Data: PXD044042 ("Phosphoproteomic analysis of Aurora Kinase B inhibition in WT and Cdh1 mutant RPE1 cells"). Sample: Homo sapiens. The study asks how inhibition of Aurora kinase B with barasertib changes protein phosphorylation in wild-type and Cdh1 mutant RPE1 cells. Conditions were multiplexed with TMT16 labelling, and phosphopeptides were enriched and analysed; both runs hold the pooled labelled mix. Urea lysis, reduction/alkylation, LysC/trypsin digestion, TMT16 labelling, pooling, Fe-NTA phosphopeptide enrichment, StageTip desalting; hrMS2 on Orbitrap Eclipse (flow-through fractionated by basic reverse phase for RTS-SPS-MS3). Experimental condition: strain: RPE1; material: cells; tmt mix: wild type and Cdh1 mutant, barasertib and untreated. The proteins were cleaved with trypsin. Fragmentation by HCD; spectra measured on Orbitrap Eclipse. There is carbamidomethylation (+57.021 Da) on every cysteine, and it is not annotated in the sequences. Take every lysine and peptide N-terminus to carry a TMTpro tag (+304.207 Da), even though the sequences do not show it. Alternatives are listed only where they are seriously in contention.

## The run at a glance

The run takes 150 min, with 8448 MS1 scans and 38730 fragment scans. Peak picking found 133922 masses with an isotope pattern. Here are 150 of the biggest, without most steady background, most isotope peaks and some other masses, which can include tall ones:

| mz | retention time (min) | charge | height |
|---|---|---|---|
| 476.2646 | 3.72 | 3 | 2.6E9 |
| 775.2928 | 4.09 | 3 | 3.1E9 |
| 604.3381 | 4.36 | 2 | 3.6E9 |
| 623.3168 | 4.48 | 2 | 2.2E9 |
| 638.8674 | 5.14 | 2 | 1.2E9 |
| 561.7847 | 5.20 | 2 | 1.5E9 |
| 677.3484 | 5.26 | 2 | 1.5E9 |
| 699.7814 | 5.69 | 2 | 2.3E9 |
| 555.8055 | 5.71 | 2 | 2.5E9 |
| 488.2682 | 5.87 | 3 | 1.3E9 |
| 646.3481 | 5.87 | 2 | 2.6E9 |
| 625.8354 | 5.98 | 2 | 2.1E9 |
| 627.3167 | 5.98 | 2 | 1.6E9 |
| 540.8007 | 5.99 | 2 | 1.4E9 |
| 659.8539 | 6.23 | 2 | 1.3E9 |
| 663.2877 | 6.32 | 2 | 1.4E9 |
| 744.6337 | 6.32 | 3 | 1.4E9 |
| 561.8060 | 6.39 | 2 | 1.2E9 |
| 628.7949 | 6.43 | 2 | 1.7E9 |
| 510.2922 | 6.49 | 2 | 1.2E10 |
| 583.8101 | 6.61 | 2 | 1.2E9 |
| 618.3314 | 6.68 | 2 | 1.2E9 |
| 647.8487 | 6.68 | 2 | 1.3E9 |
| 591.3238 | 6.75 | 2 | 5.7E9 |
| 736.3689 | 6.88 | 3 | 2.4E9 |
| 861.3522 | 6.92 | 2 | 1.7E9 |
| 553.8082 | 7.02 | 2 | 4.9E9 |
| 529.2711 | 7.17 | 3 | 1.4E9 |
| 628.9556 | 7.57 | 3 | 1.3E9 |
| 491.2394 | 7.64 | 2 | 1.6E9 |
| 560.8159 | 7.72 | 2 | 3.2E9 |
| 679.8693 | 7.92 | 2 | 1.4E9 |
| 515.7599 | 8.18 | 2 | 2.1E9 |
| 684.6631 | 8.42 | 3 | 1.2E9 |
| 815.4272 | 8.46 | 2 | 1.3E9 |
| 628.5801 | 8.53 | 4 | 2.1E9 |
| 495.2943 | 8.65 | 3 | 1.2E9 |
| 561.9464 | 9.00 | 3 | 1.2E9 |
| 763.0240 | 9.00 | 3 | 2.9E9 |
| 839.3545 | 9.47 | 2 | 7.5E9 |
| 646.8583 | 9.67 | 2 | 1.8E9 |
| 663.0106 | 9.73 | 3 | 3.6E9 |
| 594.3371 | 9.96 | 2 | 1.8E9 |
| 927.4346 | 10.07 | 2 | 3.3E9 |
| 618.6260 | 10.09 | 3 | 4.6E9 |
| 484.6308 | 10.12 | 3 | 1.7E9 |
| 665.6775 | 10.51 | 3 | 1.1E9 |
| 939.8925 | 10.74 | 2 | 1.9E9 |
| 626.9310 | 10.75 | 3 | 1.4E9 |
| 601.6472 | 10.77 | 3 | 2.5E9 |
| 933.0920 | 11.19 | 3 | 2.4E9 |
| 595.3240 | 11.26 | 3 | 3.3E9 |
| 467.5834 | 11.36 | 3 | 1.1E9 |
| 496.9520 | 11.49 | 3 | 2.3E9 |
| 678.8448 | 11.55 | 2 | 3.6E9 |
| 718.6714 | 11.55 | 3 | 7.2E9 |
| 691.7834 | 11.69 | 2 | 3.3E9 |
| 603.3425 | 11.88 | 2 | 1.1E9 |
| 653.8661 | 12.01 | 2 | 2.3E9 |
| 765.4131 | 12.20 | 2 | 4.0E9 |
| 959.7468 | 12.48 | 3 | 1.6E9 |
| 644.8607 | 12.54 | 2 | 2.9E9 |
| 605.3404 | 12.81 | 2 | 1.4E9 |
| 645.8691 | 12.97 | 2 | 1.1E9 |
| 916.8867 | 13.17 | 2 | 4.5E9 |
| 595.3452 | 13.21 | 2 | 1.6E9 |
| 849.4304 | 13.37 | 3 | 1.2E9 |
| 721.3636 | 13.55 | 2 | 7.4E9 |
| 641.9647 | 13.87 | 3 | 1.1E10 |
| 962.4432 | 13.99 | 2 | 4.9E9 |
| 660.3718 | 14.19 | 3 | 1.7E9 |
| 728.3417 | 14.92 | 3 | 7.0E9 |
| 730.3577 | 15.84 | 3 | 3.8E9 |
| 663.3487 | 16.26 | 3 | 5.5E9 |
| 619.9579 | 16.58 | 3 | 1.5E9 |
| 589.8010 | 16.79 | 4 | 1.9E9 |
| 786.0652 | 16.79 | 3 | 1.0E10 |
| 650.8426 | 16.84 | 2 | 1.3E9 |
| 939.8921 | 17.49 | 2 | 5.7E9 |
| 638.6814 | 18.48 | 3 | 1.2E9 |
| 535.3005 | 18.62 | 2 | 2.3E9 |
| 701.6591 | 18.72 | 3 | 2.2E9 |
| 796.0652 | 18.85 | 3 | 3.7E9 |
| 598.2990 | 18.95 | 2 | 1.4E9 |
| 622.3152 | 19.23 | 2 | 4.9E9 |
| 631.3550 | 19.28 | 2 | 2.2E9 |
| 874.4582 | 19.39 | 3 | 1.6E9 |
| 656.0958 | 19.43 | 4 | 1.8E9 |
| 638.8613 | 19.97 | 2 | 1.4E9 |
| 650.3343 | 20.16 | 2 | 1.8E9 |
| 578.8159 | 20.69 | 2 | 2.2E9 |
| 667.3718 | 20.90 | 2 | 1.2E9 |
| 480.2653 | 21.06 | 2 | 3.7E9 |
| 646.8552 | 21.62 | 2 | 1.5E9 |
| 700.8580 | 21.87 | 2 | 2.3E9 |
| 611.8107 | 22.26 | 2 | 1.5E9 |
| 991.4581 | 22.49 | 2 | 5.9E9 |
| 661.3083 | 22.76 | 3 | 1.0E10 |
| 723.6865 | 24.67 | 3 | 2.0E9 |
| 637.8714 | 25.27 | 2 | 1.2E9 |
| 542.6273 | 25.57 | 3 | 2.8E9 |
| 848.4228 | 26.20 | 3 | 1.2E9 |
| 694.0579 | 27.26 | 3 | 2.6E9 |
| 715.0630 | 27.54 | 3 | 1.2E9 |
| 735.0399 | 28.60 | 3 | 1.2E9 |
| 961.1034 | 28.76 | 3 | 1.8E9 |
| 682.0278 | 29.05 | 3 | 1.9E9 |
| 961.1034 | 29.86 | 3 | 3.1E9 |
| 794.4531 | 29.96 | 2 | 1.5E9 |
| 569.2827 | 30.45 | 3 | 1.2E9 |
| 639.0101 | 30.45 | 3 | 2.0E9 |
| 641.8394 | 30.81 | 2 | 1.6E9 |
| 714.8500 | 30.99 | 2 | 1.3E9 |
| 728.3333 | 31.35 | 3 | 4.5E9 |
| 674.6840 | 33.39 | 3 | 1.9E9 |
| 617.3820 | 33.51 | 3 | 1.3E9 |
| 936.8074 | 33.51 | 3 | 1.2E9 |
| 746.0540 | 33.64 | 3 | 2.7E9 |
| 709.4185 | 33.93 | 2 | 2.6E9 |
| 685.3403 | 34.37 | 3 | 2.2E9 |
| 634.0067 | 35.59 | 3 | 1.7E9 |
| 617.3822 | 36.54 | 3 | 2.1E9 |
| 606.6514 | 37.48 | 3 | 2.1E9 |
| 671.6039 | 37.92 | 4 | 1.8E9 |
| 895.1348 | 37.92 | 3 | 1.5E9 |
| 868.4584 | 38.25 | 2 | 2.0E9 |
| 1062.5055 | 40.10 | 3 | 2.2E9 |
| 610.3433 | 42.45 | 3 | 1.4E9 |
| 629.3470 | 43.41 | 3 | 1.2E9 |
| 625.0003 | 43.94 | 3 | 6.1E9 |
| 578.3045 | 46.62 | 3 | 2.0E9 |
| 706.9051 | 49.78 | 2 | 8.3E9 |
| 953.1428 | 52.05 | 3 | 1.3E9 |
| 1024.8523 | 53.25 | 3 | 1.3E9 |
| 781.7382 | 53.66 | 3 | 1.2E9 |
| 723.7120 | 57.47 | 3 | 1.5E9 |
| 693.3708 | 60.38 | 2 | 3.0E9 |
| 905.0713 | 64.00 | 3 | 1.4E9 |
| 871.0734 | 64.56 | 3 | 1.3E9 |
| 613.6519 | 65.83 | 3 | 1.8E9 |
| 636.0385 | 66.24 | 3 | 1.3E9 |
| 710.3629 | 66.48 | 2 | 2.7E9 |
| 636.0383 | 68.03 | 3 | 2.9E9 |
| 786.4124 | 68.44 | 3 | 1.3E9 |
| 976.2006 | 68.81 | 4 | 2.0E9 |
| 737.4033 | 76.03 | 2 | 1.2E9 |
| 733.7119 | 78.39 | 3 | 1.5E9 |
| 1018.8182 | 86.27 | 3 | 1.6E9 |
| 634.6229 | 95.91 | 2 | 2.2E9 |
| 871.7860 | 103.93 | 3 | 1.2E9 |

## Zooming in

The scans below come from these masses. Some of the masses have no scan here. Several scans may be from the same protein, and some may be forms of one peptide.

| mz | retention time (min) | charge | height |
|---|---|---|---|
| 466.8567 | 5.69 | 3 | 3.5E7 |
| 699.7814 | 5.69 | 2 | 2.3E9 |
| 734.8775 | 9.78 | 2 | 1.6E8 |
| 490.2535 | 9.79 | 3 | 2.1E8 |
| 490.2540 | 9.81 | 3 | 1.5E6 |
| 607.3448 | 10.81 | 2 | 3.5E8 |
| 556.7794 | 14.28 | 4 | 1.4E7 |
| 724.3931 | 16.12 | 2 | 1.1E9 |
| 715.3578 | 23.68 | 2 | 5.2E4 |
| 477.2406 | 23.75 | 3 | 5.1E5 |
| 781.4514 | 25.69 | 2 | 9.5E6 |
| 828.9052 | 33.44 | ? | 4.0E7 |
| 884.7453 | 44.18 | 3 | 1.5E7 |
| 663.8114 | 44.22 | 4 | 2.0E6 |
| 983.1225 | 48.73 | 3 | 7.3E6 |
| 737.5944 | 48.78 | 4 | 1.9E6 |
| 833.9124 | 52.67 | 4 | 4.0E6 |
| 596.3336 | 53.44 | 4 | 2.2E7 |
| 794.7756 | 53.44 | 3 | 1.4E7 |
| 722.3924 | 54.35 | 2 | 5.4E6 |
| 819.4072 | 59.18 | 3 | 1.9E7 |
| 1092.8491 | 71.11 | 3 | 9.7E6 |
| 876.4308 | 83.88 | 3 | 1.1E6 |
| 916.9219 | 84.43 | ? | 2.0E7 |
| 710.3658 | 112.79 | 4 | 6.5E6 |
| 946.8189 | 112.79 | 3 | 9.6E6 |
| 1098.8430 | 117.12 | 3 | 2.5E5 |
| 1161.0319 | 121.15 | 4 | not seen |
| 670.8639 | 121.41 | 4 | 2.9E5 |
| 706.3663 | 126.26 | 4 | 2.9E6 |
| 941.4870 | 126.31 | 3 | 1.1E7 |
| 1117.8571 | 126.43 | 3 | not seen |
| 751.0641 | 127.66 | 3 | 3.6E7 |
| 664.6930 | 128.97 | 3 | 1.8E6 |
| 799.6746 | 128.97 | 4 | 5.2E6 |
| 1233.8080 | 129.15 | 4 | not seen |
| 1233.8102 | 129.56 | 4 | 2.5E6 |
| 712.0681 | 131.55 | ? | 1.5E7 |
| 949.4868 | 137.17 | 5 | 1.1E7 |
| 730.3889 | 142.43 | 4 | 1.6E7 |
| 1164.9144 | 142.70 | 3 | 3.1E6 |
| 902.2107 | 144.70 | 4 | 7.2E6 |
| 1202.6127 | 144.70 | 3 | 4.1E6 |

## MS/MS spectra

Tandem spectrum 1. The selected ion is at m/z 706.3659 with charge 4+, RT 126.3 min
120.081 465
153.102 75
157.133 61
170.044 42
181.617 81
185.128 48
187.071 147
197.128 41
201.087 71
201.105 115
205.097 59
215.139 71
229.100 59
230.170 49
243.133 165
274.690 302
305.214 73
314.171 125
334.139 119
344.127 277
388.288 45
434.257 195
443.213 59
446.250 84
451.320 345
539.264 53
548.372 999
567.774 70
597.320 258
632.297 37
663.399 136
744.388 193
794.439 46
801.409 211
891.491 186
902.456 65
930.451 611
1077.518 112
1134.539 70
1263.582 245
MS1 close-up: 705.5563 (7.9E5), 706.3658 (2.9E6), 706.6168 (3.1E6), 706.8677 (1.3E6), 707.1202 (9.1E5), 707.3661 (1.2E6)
Identified fragments:
y1	451.320
y2	548.372
y2++	274.690
y3	663.399
y4	794.439
y5	891.491
y5++	446.250
b1	434.257
b2	597.320
b3	744.388
b4	801.409
b5	930.451
b6	1077.518
b7	1134.539
b8	1263.582
a5	902.456
int AI-CO	157.133
int AI	185.128
int GE	187.071
int EA	201.087
int PM-CO	201.105
int FG	205.097
int EI-CO	215.139
int PM	229.100
int EI	243.133
int IEA	314.171
int FGE	334.139
int PMD	344.127
int EIEA	443.213
imm F	120.081
whole tag	305.214
Candidate peptides:
1. EYFGEFGEIEAIELPMDPK [0.99]
Protein: Heterogeneous nuclear ribonucleoprotein A/B (HNRNPAB, Q99729)

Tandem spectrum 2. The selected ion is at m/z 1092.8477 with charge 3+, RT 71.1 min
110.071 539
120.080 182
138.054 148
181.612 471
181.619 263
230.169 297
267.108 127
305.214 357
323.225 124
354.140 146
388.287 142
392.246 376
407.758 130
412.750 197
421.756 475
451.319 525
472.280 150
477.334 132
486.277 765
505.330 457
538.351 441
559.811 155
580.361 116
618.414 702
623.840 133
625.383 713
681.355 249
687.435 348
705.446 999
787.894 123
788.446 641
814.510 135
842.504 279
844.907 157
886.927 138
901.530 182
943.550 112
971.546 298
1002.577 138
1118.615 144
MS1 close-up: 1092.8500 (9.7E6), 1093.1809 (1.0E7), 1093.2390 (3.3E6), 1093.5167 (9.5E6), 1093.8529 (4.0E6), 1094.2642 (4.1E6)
Identified fragments:
y1	451.319
y2	538.351
y3	625.383
y4	788.446
y5	901.530
y6	1002.577
b1	392.246
b2	505.330
b3	618.414
b4	705.446
b5	842.504
b5++	421.756
b6	971.546
b6++	486.277
b7	1118.615
b7++	559.811
b8++	623.840
b9++	681.355
b4-H2O	687.435
b5-H2O++	412.750
b12-H2O++	844.907
a2	477.334
a5	814.510
a6	943.550
int HE	267.108
int SHE	354.140
imm H	110.071
imm F	120.080
whole tag	305.214
Candidate peptides:
1. SLLSHEFQDETDT[+79.9663]EEETLYSSK [0.50]
2. SLLSHEFQDET[+79.9663]DTEEETLYSSK [0.45]
These differ only in where the modification sits.
Protein: Carboxypeptidase D (CPD, O75976)

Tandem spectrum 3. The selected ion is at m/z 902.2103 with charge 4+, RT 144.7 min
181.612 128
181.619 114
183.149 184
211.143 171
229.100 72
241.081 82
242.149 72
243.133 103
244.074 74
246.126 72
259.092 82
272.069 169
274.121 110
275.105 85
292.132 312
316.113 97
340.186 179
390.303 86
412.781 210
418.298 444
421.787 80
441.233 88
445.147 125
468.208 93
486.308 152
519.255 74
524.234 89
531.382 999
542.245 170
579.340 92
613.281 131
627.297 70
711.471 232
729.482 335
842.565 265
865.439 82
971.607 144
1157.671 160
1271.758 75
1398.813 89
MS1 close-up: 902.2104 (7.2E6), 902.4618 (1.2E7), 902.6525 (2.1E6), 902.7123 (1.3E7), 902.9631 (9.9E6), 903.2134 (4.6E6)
Identified fragments:
y2	292.132
b1	418.298
b2	531.382
b4	729.482
b5	842.565
b6	971.607
b8	1157.671
b10	1398.813
y2-H2O	274.121
b4-H2O	711.471
a1	390.303
int IP-CO	183.149
int IP	211.143
int EE-H2O	241.081
int LQ	242.149
int LE	243.133
int EE	259.092
int EEG	316.113
int PLE	340.186
int PTLE	441.233
int PLESD	542.245
int PLESDA	613.281
int PTLEEG	627.297
Candidate peptides:
1. IIPTLEEGLQLPS[+79.9663]PTATSQLPLESDAVECL [0.45]
2. IIPTLEEGLQLPSPTATSQLPLES[+79.9663]DAVECL [0.20]
3. IIPTLEEGLQLPSPTATS[+79.9663]QLPLESDAVECL [0.10]
4. IIPTLEEGLQLPSPTAT[+79.9663]SQLPLESDAVECL [0.05]
These differ only in where the modification sits.
Protein: Heterogeneous nuclear ribonucleoprotein K (HNRNPK, P61978)

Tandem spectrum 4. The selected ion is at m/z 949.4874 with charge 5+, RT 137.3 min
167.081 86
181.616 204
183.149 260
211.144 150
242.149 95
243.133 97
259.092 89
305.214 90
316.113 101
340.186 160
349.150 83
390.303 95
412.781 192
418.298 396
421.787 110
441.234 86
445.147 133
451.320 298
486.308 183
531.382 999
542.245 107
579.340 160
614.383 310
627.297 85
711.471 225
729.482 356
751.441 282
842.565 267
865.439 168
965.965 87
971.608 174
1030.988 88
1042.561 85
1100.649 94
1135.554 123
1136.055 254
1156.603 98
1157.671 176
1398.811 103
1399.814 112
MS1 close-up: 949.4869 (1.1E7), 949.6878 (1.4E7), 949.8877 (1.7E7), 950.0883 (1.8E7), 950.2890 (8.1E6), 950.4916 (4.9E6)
Identified fragments:
y1	451.320
y2	614.383
y3	751.441
y5	1042.561
y6	1156.603
y13++	965.965
y16++	1135.554
b1	418.298
b2	531.382
b4	729.482
b5	842.565
b6	971.608
b7	1100.649
b8	1157.671
b10	1398.811
b4-H2O	711.471
a1	390.303
int IP-CO	183.149
int IP	211.144
int LQ	242.149
int LE	243.133
int EE	259.092
int EEG	316.113
int PLE	340.186
int PTLE	441.234
int PLESD	542.245
int PTLEEG	627.297
whole tag	305.214
y16++ M+1	1136.055
b10 M+1	1399.814
Candidate peptides:
1. IIPTLEEGLQLPS[+79.9663]PTATSQLPLESDAVECLNYQHYK [0.60]
2. IIPTLEEGLQLPSPTATS[+79.9663]QLPLESDAVECLNYQHYK [0.15]
3. IIPTLEEGLQLPSPTAT[+79.9663]SQLPLESDAVECLNYQHYK [0.05]
4. IIPTLEEGLQLPSPT[+79.9663]ATSQLPLESDAVECLNYQHYK [0.05]
These differ only in where the modification sits.
Protein: Heterogeneous nuclear ribonucleoprotein K (HNRNPK, P61978)

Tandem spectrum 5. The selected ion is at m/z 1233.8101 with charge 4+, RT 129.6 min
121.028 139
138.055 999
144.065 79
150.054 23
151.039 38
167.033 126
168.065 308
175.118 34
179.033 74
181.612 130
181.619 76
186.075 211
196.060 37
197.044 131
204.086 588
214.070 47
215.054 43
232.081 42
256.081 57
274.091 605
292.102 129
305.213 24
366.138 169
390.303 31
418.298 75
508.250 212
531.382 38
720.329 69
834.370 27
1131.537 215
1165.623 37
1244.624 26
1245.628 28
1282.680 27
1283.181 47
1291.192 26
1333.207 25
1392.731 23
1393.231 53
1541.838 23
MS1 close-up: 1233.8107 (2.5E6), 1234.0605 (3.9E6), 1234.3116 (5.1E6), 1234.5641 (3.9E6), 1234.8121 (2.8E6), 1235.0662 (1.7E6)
Identified fragments:
y1	175.118
y4	508.250
y6	720.329
y7	834.370
y10	1131.537
y11	1244.624
b1	418.298
b2	531.382
a1	390.303
HexNAc fragment oxonium	138.055
HexNAc fragment oxonium	144.065
HexNAc-2H2O oxonium	168.065
HexNAc-H2O oxonium	186.075
HexNAc oxonium	204.086
HexHexNAc oxonium	366.138
Y0++	1291.192
Y1++	1392.731
whole tag	305.213
y11 M+1	1245.628
Y1++ M+1	1393.231
Candidate peptides:
1. LLNTTDVYLLPSLNPDGFER, glycosylated (about 2351 Da of glycan, composition uncertain) [0.90]
Protein: Carboxypeptidase D (CPD, O75976)

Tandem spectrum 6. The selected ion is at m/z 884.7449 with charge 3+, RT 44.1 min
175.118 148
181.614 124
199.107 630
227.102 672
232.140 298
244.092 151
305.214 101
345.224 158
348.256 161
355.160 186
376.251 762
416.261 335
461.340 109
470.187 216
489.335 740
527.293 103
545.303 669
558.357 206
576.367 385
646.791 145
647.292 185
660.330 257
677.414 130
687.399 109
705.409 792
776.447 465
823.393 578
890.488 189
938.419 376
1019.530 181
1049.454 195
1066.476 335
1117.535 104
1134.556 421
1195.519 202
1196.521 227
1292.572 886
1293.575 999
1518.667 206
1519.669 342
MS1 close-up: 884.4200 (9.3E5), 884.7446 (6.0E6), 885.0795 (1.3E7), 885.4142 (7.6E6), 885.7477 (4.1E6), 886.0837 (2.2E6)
Identified fragments:
y1	175.118
y2	232.140
y3	345.224
y4	416.261
y5	545.303
y6	660.330
y7	823.393
y8	938.419
y9	1066.476
y10	1195.519
y11	1292.572
y11++	646.791
y13	1518.667
b1	376.251
b2	489.335
b3	576.367
b4	705.409
b5	776.447
b6	890.488
b7	1019.530
b8	1134.556
y5-H2O	527.293
y9-NH3	1049.454
b3-H2O	558.357
b4-H2O	687.399
b8-NH3	1117.535
a1	348.256
a2	461.340
a4	677.414
int PE-CO	199.107
int PE	227.102
int NE	244.092
int PEQ	355.160
int PEQD	470.187
whole tag	305.214
y11++ M+1	647.292
y10 M+1	1196.521
y11 M+1	1293.575
y13 M+1	1519.669
Candidate peptides:
1. AISEANEDPEPEQDYDEALGR [0.99]
Protein: Protein O-linked-mannose beta-1,2-N-acetylglucosaminyltransferase 1 (POMGNT1, Q8WZA1)

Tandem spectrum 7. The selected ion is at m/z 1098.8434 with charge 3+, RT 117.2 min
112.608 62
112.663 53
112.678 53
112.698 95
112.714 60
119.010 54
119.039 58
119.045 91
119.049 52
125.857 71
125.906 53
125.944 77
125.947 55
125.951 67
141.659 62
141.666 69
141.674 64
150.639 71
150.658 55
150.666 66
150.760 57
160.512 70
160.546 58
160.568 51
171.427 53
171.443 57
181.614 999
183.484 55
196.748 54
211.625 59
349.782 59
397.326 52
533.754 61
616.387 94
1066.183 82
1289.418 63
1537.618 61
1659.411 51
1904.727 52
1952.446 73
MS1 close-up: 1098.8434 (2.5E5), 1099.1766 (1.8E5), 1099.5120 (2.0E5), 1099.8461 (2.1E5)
Identified fragments: none
Candidate peptides: unidentified

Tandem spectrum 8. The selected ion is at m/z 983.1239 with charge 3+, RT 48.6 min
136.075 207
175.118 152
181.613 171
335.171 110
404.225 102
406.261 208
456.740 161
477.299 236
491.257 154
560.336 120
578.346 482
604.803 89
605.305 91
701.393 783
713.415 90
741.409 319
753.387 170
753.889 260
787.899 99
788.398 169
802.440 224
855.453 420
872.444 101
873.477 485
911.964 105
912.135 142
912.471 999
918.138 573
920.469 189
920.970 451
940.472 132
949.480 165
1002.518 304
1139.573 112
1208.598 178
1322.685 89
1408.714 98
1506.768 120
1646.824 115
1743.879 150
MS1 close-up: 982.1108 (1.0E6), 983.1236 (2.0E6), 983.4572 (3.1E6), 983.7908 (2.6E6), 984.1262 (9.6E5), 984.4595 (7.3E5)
Identified fragments:
y1	175.118
y3	404.225
y4	491.257
y6	701.393
y7	802.440
y8	873.477
y9	1002.518
y10	1139.573
b1	406.261
b2	477.299
b3	578.346
b4	741.409
b5	855.453
b6	912.471
y11-H3PO4	1208.598
y11-H3PO4++	604.803
y13-H3PO4	1408.714
y14-H3PO4++	753.387
b3-H2O	560.336
a4	713.415
imm Y	136.075
y11-H3PO4++ M+1	605.305
y14-H3PO4++ M+1	753.889
Candidate peptides:
1. TATYNGPPAS[+79.9663]PSLS[+79.9663]HEATPLSQTR [0.98]
Protein: MAP/microtubule affinity-regulating kinase 3 (MARK3, P27448)

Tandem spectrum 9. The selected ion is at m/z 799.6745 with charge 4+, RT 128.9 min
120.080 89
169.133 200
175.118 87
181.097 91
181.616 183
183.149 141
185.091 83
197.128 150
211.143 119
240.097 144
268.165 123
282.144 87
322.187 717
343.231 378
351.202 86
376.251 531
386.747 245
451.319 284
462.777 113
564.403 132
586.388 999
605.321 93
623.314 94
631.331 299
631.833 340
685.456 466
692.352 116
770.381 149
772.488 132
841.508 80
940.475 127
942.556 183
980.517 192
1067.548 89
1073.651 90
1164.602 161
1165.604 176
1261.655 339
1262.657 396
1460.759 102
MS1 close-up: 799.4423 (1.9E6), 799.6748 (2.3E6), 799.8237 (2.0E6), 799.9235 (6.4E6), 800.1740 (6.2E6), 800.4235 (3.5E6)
Identified fragments:
y1	175.118
y2	322.187
y5	623.314
y6	770.381
y8	980.517
y9	1067.548
y10	1164.602
y11	1261.655
y11++	631.331
b1	376.251
b3	586.388
b4	685.456
b5	772.488
b8	1073.651
b6-H2O	841.508
b7-H2O	942.556
int PV-CO	169.133
int PL-CO	183.149
int PS	185.091
int PV	197.128
int PL	211.143
int PVA	268.165
int PPS	282.144
imm F	120.080
y11++ M+1	631.833
y10 M+1	1165.604
y11 M+1	1262.657
Candidate peptides:
1. APLVSSTLPVATQS[+79.9663]PTPPSPLFSVDFR [0.55]
2. APLVSSTLPVATQSPT[+79.9663]PPSPLFSVDFR [0.30]
3. APLVSSTLPVAT[+79.9663]QSPTPPSPLFSVDFR [0.10]
These differ only in where the modification sits.
Protein: Roquin-2 (RC3H2, Q9HBD1)

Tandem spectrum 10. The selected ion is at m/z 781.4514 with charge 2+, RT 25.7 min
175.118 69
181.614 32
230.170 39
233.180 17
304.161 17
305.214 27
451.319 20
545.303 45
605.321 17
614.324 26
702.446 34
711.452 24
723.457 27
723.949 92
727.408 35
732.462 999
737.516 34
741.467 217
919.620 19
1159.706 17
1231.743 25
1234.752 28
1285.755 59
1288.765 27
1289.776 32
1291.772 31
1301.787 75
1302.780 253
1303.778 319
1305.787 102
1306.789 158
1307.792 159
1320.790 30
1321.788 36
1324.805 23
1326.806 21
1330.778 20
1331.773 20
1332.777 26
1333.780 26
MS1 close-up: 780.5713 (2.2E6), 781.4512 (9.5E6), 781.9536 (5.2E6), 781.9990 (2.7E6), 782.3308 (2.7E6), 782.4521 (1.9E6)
Identified fragments:
y1	175.118
y2	304.161
y4	545.303
b1	737.516
y5-H3PO4	614.324
y6-H3PO4	727.408
b3-H3PO4	919.620
prec-H3PO4++	732.462
whole tag	305.214
Candidate peptides:
1. KLS[+79.9663]LQER [0.99]
Protein: Calcium/calmodulin-dependent protein kinase kinase 2 (CAMKK2, Q96RR4) (or a close relative)

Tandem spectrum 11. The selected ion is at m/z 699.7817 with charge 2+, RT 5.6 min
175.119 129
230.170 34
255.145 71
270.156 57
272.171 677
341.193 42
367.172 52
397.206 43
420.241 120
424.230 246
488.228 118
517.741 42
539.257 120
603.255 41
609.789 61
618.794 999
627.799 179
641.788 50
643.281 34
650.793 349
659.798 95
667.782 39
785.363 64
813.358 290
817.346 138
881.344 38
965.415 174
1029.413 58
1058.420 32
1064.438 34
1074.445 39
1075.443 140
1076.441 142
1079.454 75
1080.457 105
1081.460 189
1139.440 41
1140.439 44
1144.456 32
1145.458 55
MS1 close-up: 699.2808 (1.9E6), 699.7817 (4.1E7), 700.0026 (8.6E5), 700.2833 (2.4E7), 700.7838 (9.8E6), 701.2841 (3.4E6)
Identified fragments:
y1	175.119
y2	272.171
b1	420.241
b4	813.358
y2-NH3	255.145
y3-H3PO4	341.193
y4-H3PO4	488.228
y5-H3PO4	603.255
y7-H3PO4	881.344
b6-H3PO4	1029.413
a4	785.363
prec-H3PO4++	650.793
prec-CH4SO++	667.782
Candidate peptides:
1. DYDDM[+15.9949]S[+79.9663]PR [0.99]
Protein: Heterogeneous nuclear ribonucleoprotein K (HNRNPK, P61978)

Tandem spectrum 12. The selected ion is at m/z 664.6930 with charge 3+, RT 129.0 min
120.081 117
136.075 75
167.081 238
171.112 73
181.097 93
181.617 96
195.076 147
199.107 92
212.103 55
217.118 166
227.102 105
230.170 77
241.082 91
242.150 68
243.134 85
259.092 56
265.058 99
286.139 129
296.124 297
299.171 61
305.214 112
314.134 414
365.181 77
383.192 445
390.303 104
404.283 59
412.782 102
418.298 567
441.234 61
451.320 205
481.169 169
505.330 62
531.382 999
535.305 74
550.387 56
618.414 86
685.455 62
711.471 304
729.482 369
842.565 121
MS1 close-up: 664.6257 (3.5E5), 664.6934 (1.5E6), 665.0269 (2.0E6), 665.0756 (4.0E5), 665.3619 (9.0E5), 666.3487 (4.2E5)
Identified fragments:
y2	217.118
y4	481.169
b1	418.298
b2	531.382
b4	729.482
b5	842.565
y2-H2O	199.107
y3-H3PO4	286.139
y4-H3PO4	383.192
b4-H2O	711.471
a1	390.303
int GL	171.112
int EE-H2O	241.082
int LQ	242.150
int LE	243.134
int EE	259.092
int PS[+79.9663]	265.058
int GLQ	299.171
int PTLE	441.234
whole tag	305.214
Candidate peptides:
1. IIPTLEEGLQLPS[+79.9663]PT [0.98]
Protein: Heterogeneous nuclear ribonucleoprotein K (HNRNPK, P61978)

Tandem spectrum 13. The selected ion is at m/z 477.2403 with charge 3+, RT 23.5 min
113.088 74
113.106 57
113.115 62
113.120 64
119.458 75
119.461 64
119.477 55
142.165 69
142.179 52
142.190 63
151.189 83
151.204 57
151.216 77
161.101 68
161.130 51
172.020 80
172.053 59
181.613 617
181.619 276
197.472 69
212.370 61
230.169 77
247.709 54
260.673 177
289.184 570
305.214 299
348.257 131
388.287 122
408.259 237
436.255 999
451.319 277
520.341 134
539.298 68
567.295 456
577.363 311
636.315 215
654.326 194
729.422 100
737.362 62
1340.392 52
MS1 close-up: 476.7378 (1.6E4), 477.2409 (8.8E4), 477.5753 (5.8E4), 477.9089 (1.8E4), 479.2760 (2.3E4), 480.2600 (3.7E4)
Identified fragments:
y1	451.319
b1	436.255
b2	567.295
b3	654.326
y2-H3PO4	520.341
y2-H3PO4++	260.673
y3-H3PO4	577.363
y3-H3PO4++	289.184
b3-H2O	636.315
b4-H2O	737.362
a1	408.259
a2	539.298
whole tag	305.214
Candidate peptides:
1. MMSTGS[+79.9663]K [0.98]
Protein: Carboxypeptidase D (CPD, O75976)

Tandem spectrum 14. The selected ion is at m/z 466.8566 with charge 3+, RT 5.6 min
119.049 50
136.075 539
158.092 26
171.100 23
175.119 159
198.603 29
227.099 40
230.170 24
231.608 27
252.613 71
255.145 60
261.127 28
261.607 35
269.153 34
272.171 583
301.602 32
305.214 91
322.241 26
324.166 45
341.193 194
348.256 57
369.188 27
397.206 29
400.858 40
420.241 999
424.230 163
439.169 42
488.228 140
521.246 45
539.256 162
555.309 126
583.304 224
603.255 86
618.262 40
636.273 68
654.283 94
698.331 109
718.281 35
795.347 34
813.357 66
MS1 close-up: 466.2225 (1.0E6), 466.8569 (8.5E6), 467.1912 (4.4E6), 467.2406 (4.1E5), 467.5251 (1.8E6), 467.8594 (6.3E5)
The same neutral mass as scan 11, at another charge and at about the same time. Recurring here: scan 11's b1, b4, y1 and y2.
Identified fragments:
y1	175.119
y2	272.171
y3	439.169
b1	420.241
b2	583.304
b3	698.331
b4	813.357
y1-NH3	158.092
y2-NH3	255.145
y3-H3PO4	341.193
y3-H3PO4++	171.100
y4-H3PO4	488.228
y5-H3PO4	603.255
y6-H3PO4	718.281
b4-H2O	795.347
a2	555.309
imm Y	136.075
whole tag	305.214
Candidate peptides:
1. DYDDM[+15.9949]S[+79.9663]PR [0.99]
Protein: Heterogeneous nuclear ribonucleoprotein K (HNRNPK, P61978)

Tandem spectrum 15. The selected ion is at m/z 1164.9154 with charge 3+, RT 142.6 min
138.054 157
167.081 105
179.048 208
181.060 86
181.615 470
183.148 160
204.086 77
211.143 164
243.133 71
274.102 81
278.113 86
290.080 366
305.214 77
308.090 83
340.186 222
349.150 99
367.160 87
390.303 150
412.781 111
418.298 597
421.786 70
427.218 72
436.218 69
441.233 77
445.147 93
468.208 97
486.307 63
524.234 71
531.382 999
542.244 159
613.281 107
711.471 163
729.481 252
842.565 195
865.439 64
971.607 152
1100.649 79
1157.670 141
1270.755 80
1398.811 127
Relative to scan 12, the neutral mass is about 1500.67 Da heavier. Shared peaks include scan 12's b1, b2, b4 and b5.
Identified fragments:
y1	179.048
y2	308.090
b1	418.298
b2	531.382
b4	729.481
b5	842.565
b6	971.607
b7	1100.649
b8	1157.670
b9	1270.755
b10	1398.811
y2-H2O	290.080
b4-H2O	711.471
a1	390.303
int IP-CO	183.148
int IP	211.143
int LE	243.133
int SDA	274.102
int PLE	340.186
int PLES	427.218
int PTLE	441.233
int PLESD	542.244
int PLESDA	613.281
whole tag	305.214
Candidate peptides:
1. IIPTLEEGLQLPS[+79.9663]PTATSQLPLESDAVEC [0.50]
2. IIPTLEEGLQLPSPTATSQLPLES[+79.9663]DAVEC [0.15]
3. IIPTLEEGLQLPSPTATS[+79.9663]QLPLESDAVEC [0.10]
4. IIPTLEEGLQLPSPTAT[+79.9663]SQLPLESDAVEC [0.05]
These differ only in where the modification sits.
Protein: Heterogeneous nuclear ribonucleoprotein K (HNRNPK, P61978)

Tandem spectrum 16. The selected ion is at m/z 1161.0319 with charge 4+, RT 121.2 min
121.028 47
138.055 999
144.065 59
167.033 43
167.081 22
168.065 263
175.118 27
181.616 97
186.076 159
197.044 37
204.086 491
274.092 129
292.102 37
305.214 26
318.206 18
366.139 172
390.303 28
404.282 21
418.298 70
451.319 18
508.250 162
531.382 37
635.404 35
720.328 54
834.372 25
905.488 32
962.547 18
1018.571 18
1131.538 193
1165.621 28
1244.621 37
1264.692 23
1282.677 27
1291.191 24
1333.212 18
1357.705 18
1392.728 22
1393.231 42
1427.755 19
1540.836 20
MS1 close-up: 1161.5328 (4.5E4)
Identified fragments:
y1	175.118
y4	508.250
y6	720.328
y7	834.372
y10	1131.538
y11	1244.621
y12	1357.705
b1	418.298
b2	531.382
b6	962.547
a1	390.303
HexNAc fragment oxonium	138.055
HexNAc fragment oxonium	144.065
HexNAc-2H2O oxonium	168.065
HexNAc-H2O oxonium	186.076
HexNAc oxonium	204.086
NeuAc-H2O oxonium	274.092
NeuAc oxonium	292.102
HexHexNAc oxonium	366.139
Y0++	1291.191
Y1++	1392.728
whole tag	305.214
Y1++ M+1	1393.231
Candidate peptides:
1. LLNTTDVYLLPSLNPDGFER carrying about 2060 Da of N-glycan of unsettled composition [0.90]
Protein: Carboxypeptidase D (CPD, O75976)

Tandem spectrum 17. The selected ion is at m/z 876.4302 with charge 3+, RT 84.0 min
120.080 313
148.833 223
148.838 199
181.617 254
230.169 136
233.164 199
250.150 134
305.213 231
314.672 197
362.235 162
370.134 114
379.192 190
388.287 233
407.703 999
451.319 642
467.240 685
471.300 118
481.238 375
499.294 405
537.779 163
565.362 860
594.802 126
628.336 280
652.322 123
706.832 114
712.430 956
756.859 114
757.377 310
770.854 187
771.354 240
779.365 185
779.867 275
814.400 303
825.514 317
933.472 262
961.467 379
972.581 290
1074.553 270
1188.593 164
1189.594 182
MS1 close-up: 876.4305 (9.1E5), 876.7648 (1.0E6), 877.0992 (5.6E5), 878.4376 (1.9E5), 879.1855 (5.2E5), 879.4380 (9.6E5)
Identified fragments:
y1	451.319
y2	565.362
y3	712.430
y4	825.514
y5	972.581
b1	362.235
b2	499.294
b2++	250.150
b3	628.336
b3++	314.672
b4	757.377
b4++	379.192
b5	814.400
b5++	407.703
b6	961.467
b6++	481.238
b7	1074.553
b7++	537.779
b8	1188.593
b8++	594.802
b12-H3PO4++	779.365
a2	471.300
a6	933.472
imm F	120.080
whole tag	305.213
b12-H3PO4++ M+1	779.867
b8 M+1	1189.594
Candidate peptides:
1. GHEEGFLNNS[+79.9663]GEFLFNK [0.99]
Protein: Mitogen-activated protein kinase 6 (MAPK6, Q16659)

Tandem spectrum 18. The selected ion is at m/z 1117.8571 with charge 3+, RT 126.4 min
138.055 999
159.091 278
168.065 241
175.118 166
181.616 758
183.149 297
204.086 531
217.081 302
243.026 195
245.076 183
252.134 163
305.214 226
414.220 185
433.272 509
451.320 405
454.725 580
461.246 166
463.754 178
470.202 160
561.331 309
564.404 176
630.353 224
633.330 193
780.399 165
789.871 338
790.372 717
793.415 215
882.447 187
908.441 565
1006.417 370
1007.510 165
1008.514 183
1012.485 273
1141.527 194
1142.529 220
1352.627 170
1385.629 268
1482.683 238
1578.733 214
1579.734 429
Identified fragments:
y1	175.118
y4	461.246
y6	633.330
y7	780.399
y9	1012.485
y10	1141.527
y14	1578.733
y14++	789.871
b1	433.272
b2	561.331
b5	1006.417
b3-H3PO4	630.353
b4-H3PO4	793.415
b5-H3PO4	908.441
b6-H3PO4	1007.510
b9-H3PO4	1352.627
int PPG	252.134
int PGWE	470.202
imm W	159.091
whole tag	305.214
b6-H3PO4 M+1	1008.514
y10 M+1	1142.529
Candidate peptides:
1. QQS[+79.9663]YDVTDELPLPPGWEMTFTATGQR [0.99]
Protein: WW domain-containing transcription regulator protein 1 (WWTR1, Q9GZV5)

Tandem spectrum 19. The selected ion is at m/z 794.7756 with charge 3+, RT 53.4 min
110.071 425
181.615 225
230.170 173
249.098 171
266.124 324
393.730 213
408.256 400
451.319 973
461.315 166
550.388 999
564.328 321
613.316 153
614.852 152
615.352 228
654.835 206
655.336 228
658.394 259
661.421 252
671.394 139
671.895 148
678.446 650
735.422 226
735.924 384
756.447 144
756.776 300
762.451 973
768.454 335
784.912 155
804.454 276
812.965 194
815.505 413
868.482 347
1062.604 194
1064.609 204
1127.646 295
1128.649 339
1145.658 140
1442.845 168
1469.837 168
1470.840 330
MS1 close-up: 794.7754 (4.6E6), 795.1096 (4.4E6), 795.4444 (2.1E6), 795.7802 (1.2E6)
Identified fragments:
y1	451.319
y2	550.388
y3	678.446
y4	815.505
y4++	408.256
b1	461.315
b7++	613.316
y3-NH3	661.421
b3-H3PO4	658.394
b4-H3PO4++	393.730
b7-H3PO4	1127.646
b7-H3PO4++	564.328
b8-H3PO4++	614.852
b8-H2O++	654.835
b9-H3PO4++	671.394
b10-H3PO4	1469.837
b10-H3PO4++	735.422
int QH	266.124
imm H	110.071
b8-H3PO4++ M+1	615.352
b8-H2O++ M+1	655.336
b9-H3PO4++ M+1	671.895
b10-H3PO4++ M+1	735.924
b7-H3PO4 M+1	1128.649
Candidate peptides:
1. RQS[+79.9663]QLIDTLQHQVK [0.99]
Protein: Uveal autoantigen with coiled-coil domains and ankyrin repeats (UACA, Q9BZF9)

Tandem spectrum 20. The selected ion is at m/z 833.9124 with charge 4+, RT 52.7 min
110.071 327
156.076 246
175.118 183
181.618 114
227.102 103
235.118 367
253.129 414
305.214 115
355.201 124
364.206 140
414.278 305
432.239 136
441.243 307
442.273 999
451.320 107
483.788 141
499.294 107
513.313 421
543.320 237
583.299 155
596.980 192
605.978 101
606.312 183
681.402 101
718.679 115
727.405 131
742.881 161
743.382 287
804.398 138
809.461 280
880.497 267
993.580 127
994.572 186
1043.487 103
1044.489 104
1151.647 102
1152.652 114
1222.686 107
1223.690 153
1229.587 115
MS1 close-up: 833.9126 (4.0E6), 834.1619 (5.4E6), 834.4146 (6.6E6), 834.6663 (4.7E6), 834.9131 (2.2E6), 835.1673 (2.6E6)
Identified fragments:
y1	175.118
y5	513.313
b1	442.273
b8++	583.299
y7-H3PO4	681.402
y9-H3PO4	809.461
y10-H3PO4	880.497
y11-H3PO4	993.580
y13-H3PO4	1151.647
y14-H3PO4	1222.686
b11-H3PO4++	742.881
a1	414.278
int PE	227.102
int PH	235.118
imm H	110.071
whole tag	305.214
b11-H3PO4++ M+1	743.382
y13-H3PO4 M+1	1152.652
y14-H3PO4 M+1	1223.690
Candidate peptides:
1. HPPEQTNGVHT[+79.9663]PPHVASALAGAVS[+79.9663]PGALR [0.85]
Protein: F-box only protein 42 (FBXO42, Q6P3S6)

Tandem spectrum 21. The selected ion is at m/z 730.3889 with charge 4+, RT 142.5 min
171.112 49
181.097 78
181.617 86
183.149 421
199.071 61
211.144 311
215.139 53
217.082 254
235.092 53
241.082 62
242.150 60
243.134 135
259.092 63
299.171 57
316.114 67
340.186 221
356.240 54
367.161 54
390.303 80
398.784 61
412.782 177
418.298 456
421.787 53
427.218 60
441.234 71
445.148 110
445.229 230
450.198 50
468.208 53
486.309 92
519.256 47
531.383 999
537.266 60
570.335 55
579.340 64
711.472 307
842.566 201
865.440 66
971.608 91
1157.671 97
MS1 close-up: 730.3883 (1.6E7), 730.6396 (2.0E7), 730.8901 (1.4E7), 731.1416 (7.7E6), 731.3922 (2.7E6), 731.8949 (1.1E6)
Against scan 12, this peptide measures about 926.47 Da heavier. Recurring here: that scan's b1, b2 and b5.
Identified fragments:
y2	235.092
y4	445.229
b1	418.298
b2	531.383
b5	842.566
b6	971.608
b8	1157.671
y2-H2O	217.082
y4-H2O	427.218
b4-H2O	711.472
a1	390.303
int GL	171.112
int IP-CO	183.149
int IP	211.144
int TL	215.139
int EE-H2O	241.082
int LQ	242.150
int LE	243.134
int EE	259.092
int GLQ	299.171
int EEG	316.114
int PLE	340.186
int PTLE	441.234
Candidate peptides:
1. IIPTLEEGLQLPS[+79.9663]PTATSQLPLES [0.55]
2. IIPTLEEGLQLPSPTATS[+79.9663]QLPLES [0.15]
3. IIPTLEEGLQLPSPTAT[+79.9663]SQLPLES [0.10]
4. IIPTLEEGLQLPSPT[+79.9663]ATSQLPLES [0.05]
These differ only in where the modification sits.
Protein: Heterogeneous nuclear ribonucleoprotein K (HNRNPK, P61978)

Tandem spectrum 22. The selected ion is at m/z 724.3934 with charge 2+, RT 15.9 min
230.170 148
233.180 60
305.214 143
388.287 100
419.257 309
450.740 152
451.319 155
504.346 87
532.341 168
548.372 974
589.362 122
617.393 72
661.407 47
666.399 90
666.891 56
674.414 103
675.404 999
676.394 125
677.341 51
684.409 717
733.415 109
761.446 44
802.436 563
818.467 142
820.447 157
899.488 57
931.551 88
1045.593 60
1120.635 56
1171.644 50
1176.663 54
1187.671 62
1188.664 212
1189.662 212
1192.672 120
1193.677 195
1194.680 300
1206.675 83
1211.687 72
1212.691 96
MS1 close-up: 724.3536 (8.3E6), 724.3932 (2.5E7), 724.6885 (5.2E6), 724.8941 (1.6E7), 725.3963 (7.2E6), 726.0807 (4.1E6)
Identified fragments:
y1	451.319
y2	548.372
b6	733.415
y3-H3PO4	617.393
b7-H3PO4	802.436
b8-H3PO4	899.488
prec-H3PO4++	675.404
whole tag	305.214
Candidate peptides:
1. SGGGGIS[+79.9663]PK [0.80]
2. SGGGIGS[+79.9663]PK [0.05]
These differ by one swap of neighbours.
Protein: E3 ubiquitin-protein ligase CHFR (CHFR, Q96EP1), if the peptide is right

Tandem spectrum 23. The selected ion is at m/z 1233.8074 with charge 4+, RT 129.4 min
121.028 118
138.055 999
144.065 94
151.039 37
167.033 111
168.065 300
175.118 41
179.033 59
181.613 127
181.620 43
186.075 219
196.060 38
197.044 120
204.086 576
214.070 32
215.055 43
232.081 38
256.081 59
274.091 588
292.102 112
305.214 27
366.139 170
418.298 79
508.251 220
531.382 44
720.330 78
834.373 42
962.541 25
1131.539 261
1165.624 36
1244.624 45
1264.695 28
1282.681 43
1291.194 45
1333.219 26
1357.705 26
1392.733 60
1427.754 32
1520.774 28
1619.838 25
Identified fragments:
y1	175.118
y4	508.251
y6	720.330
y7	834.373
y10	1131.539
y11	1244.624
y12	1357.705
y13	1520.774
y14	1619.838
b1	418.298
b2	531.382
b6	962.541
HexNAc fragment oxonium	138.055
HexNAc fragment oxonium	144.065
HexNAc-2H2O oxonium	168.065
HexNAc-H2O oxonium	186.075
HexNAc oxonium	204.086
HexHexNAc oxonium	366.139
Y0++	1291.194
Y1++	1392.733
whole tag	305.214
Candidate peptides:
1. LLNTTDVYLLPSLNPDGFER with an N-glycan of about 2351 Da, composition not settled [0.90]
Protein: Carboxypeptidase D (CPD, O75976)

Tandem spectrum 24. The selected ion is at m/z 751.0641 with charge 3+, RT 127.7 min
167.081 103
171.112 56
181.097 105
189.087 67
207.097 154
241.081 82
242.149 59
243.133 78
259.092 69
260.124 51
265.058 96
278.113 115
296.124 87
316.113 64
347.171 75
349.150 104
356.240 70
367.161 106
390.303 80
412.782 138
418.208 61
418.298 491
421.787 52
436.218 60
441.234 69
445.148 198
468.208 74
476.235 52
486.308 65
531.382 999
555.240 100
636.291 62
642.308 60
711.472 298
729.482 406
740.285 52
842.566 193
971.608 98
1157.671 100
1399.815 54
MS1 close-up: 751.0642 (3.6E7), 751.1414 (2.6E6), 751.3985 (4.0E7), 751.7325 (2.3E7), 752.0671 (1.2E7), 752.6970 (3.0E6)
Compared with scan 12, the neutral mass is about 259.11 Da heavier. Recurring here: scan 12's b1, b2, b4 and b5. Moved by the same mass: that scan's y2 to 476.235 (y5 here), y4 to 740.285 (y7 here).
Identified fragments:
y2	207.097
y5	476.235
y7	740.285
b1	418.298
b2	531.382
b4	729.482
b5	842.566
b6	971.608
b8	1157.671
y2-H2O	189.087
y3-H2O	260.124
y7-H3PO4	642.308
b4-H2O	711.472
a1	390.303
int GL	171.112
int EE-H2O	241.081
int LQ	242.149
int LE	243.133
int EE	259.092
int PS[+79.9663]	265.058
int EEG	316.113
int PTLE	441.234
Candidate peptides:
1. IIPTLEEGLQLPS[+79.9663]PTATS [0.98]
Protein: Heterogeneous nuclear ribonucleoprotein K (HNRNPK, P61978)

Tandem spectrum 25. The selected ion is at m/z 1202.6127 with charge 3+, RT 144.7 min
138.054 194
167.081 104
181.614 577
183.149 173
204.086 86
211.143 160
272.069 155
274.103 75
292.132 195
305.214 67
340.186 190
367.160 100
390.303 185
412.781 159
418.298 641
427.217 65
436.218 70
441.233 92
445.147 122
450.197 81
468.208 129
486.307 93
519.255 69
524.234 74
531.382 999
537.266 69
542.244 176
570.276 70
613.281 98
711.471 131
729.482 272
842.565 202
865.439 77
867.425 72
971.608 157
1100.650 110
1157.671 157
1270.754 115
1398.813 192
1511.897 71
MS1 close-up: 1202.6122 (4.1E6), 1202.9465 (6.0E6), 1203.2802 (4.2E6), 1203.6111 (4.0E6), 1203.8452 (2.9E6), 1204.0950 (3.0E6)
Relative to scan 24, the neutral mass is about 1354.65 Da heavier. Shared peaks include that scan's b1, b2, b4, b5, b6 and b8.
Identified fragments:
y2	292.132
b1	418.298
b2	531.382
b4	729.482
b5	842.565
b6	971.608
b7	1100.650
b8	1157.671
b9	1270.754
b10	1398.813
b11	1511.897
b4-H2O	711.471
a1	390.303
int IP-CO	183.149
int IP	211.143
int SDA	274.103
int PLE	340.186
int PLES	427.217
int PTLE	441.233
int PLESD	542.244
int PTLEE	570.276
int PLESDA	613.281
whole tag	305.214
Candidate peptides:
1. IIPTLEEGLQLPS[+79.9663]PTATSQLPLESDAVECL [0.50]
2. IIPTLEEGLQLPSPTATSQLPLES[+79.9663]DAVECL [0.15]
3. IIPTLEEGLQLPSPTATS[+79.9663]QLPLESDAVECL [0.10]
4. IIPTLEEGLQLPSPTAT[+79.9663]SQLPLESDAVECL [0.05]
These differ only in where the modification sits.
Protein: Heterogeneous nuclear ribonucleoprotein K (HNRNPK, P61978)

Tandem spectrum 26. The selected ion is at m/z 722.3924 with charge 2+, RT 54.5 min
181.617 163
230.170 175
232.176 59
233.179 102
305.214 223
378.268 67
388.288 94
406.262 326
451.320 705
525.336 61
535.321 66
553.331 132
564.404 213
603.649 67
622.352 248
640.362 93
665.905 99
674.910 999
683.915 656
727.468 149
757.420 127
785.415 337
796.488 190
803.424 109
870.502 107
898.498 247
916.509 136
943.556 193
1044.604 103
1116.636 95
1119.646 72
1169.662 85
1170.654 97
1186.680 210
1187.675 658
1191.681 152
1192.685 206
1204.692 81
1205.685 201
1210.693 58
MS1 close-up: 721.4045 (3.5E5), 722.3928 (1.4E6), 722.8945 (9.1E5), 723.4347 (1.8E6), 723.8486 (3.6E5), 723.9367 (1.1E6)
Identified fragments: none
Candidate peptides: unidentified

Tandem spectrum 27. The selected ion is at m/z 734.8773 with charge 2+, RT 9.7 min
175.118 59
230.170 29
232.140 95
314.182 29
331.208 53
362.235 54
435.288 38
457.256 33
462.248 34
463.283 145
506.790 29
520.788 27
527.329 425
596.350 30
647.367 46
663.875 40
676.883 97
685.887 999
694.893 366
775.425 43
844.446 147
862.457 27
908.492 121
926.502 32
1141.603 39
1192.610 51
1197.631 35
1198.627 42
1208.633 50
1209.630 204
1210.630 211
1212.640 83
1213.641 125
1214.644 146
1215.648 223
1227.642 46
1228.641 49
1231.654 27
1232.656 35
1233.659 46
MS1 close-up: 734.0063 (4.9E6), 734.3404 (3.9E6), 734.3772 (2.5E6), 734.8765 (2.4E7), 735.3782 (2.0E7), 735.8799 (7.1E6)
Identified fragments:
y1	175.118
y2	232.140
y3	331.208
y5	527.329
b1	362.235
b2	463.283
b4	647.367
b5	775.425
y3-NH3	314.182
y6-H3PO4	596.350
y9-H3PO4	908.492
b6-H3PO4	844.446
a2	435.288
prec-H3PO4++	685.887
Candidate peptides:
1. GTPSQS[+79.9663]PVVGR [0.99]
Protein: Arf-GAP domain and FG repeat-containing protein 1 (AGFG1, P52594)

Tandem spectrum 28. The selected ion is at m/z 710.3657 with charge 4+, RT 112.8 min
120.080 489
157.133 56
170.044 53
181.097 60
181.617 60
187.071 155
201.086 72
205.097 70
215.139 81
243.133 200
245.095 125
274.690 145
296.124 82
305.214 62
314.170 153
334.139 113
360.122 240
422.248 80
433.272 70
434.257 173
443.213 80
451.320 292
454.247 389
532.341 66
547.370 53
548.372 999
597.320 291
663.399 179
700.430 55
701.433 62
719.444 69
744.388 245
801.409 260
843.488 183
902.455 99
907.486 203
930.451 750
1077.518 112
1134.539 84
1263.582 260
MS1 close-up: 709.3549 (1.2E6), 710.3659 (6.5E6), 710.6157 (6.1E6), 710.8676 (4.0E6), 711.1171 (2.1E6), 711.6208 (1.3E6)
Against scan 1, this peptide measures about 16.00 Da heavier. Shared peaks include that scan's b5, b6, b7, b8, y1, y2, y2++ and y3. Moved by the same mass, divided by the ion's charge: scan 1's y5 to 907.486, y5++ to 454.247.
Identified fragments:
y1	451.320
y2	548.372
y2++	274.690
y3	663.399
y5	907.486
y5++	454.247
b1	434.257
b2	597.320
b3	744.388
b4	801.409
b5	930.451
b6	1077.518
b7	1134.539
b8	1263.582
y5-CH4SO	843.488
y5-CH4SO++	422.248
a5	902.455
int GE	187.071
int EA	201.086
int FG	205.097
int EI-CO	215.139
int EI	243.133
int PM[+15.9949]	245.095
int IEA	314.170
int FGE	334.139
int PM[+15.9949]D	360.122
int EIEA	443.213
imm F	120.080
whole tag	305.214
Candidate peptides:
1. EYFGEFGEIEAIELPM[+15.9949]DPK [0.99]
Protein: Heterogeneous nuclear ribonucleoprotein A/B (HNRNPAB, Q99729)

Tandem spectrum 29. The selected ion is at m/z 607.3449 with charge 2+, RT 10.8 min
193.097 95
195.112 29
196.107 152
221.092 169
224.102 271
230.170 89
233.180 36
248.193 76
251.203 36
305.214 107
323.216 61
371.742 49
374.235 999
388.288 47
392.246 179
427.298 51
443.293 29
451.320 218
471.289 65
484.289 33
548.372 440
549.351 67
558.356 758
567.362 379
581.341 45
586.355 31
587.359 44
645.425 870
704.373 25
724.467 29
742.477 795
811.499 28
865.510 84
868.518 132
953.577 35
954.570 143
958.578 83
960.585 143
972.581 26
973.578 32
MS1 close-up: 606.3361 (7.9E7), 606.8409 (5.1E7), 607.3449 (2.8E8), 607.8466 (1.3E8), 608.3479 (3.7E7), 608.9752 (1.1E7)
Identified fragments: none
Candidate peptides: not identified

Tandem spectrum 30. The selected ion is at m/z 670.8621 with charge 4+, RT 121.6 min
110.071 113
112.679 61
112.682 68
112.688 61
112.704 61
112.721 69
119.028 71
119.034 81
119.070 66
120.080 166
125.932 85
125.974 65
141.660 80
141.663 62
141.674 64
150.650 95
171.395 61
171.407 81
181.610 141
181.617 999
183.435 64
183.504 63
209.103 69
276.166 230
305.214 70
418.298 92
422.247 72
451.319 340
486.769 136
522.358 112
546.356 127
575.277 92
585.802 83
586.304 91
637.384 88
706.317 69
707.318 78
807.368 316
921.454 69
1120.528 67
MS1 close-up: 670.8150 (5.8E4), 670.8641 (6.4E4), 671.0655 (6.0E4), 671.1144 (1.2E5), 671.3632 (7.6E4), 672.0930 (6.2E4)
Identified fragments:
y1	451.319
y2	522.358
y3	637.384
b4	807.368
b7	1120.528
imm H	110.071
imm F	120.080
whole tag	305.214
Candidate peptides:
1. EEEDLEALIAHFQTLDAK [0.90]
Protein: Kelch domain-containing protein 4 (KLHDC4, Q8TBB5)

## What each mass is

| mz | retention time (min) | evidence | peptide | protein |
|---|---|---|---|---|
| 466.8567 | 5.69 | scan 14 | DYDDM[+15.9949]S[+79.9663]PR | HNRNPK |
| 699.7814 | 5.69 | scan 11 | DYDDM[+15.9949]S[+79.9663]PR | HNRNPK |
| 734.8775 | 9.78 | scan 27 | GTPSQS[+79.9663]PVVGR | AGFG1 |
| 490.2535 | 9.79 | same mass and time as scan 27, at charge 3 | GTPSQS[+79.9663]PVVGR | AGFG1 |
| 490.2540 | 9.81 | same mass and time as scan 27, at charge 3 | GTPSQS[+79.9663]PVVGR | AGFG1 |
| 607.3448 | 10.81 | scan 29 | unknown | - |
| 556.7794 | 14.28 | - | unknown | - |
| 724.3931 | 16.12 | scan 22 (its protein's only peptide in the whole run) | SGGGGIS[+79.9663]PK (uncertain) | CHFR, if the peptide is right (rests on one peptide) |
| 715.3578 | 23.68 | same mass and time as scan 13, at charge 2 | MMSTGS[+79.9663]K | CPD |
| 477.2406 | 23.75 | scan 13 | MMSTGS[+79.9663]K | CPD |
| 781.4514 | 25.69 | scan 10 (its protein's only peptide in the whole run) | KLS[+79.9663]LQER | CAMKK2 (or a close relative) (rests on one peptide) |
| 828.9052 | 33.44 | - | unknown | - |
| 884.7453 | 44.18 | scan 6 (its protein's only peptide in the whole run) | AISEANEDPEPEQDYDEALGR | POMGNT1 (rests on one peptide) |
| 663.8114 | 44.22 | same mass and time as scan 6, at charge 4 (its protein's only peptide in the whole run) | AISEANEDPEPEQDYDEALGR | POMGNT1 (rests on one peptide) |
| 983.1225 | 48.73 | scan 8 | TATYNGPPAS[+79.9663]PSLS[+79.9663]HEATPLSQTR | MARK3 |
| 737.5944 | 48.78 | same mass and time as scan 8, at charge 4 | TATYNGPPAS[+79.9663]PSLS[+79.9663]HEATPLSQTR | MARK3 |
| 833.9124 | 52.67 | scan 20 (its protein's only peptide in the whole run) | HPPEQTNGVHT[+79.9663]PPHVASALAGAVS[+79.9663]PGALR | FBXO42 (rests on one peptide) |
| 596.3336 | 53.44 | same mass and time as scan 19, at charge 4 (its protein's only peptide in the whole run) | RQS[+79.9663]QLIDTLQHQVK | UACA (rests on one peptide) |
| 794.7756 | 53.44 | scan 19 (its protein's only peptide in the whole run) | RQS[+79.9663]QLIDTLQHQVK | UACA (rests on one peptide) |
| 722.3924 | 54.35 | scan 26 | unknown | - |
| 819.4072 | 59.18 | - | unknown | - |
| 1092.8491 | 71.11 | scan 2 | SLLSHEFQDETDT[+79.9663]EEETLYSSK (site uncertain) | CPD |
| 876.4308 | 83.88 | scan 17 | GHEEGFLNNS[+79.9663]GEFLFNK | MAPK6 |
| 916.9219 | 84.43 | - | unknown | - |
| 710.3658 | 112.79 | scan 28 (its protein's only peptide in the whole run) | EYFGEFGEIEAIELPM[+15.9949]DPK | HNRNPAB (rests on one peptide) |
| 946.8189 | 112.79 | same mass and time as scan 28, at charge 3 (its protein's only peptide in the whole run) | EYFGEFGEIEAIELPM[+15.9949]DPK | HNRNPAB (rests on one peptide) |
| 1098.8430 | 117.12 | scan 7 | unknown | - |
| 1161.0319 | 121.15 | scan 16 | LLNTTDVYLLPSLNPDGFER plus an N-glycan near 2060 Da; its composition is open | CPD |
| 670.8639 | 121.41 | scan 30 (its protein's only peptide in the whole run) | EEEDLEALIAHFQTLDAK | KLHDC4 (rests on one peptide) |
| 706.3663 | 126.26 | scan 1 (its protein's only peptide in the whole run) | EYFGEFGEIEAIELPMDPK | HNRNPAB (rests on one peptide) |
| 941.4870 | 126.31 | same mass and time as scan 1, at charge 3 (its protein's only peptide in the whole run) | EYFGEFGEIEAIELPMDPK | HNRNPAB (rests on one peptide) |
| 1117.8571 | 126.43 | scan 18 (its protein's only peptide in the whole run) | QQS[+79.9663]YDVTDELPLPPGWEMTFTATGQR | WWTR1 (rests on one peptide) |
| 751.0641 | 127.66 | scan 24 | IIPTLEEGLQLPS[+79.9663]PTATS | HNRNPK |
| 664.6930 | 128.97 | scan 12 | IIPTLEEGLQLPS[+79.9663]PT | HNRNPK |
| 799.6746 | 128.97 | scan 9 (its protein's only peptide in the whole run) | APLVSSTLPVATQS[+79.9663]PTPPSPLFSVDFR (site uncertain) | RC3H2 (rests on one peptide) |
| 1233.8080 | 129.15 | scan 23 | LLNTTDVYLLPSLNPDGFER with an N-glycan of about 2351 Da, composition not settled | CPD |
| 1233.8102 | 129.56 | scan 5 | LLNTTDVYLLPSLNPDGFER carrying about 2351 Da of N-glycan of unsettled composition | CPD |
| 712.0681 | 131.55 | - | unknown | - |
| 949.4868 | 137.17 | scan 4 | IIPTLEEGLQLPS[+79.9663]PTATSQLPLESDAVECLNYQHYK (site uncertain) | HNRNPK |
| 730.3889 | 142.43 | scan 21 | IIPTLEEGLQLPS[+79.9663]PTATSQLPLES (site uncertain) | HNRNPK |
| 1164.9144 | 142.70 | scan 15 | IIPTLEEGLQLPS[+79.9663]PTATSQLPLESDAVEC (site uncertain) | HNRNPK |
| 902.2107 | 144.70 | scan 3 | IIPTLEEGLQLPS[+79.9663]PTATSQLPLESDAVECL (site uncertain) | HNRNPK |
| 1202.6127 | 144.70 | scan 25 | IIPTLEEGLQLPS[+79.9663]PTATSQLPLESDAVECL (site uncertain) | HNRNPK |

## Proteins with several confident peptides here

- Scans 2, 5, 13, 16 and 23: 3 peptides of Carboxypeptidase D (CPD, O75976). These scans cover residues 170-189, 1350-1356 and 1358-1379 of its 1380 residues.
- Scans 3, 4, 11, 12, 14, 15, 21, 24 and 25: 7 peptides of Heterogeneous nuclear ribonucleoprotein K (HNRNPK, P61978). These scans cover residues 104-139 and 279-286 of its 463 residues.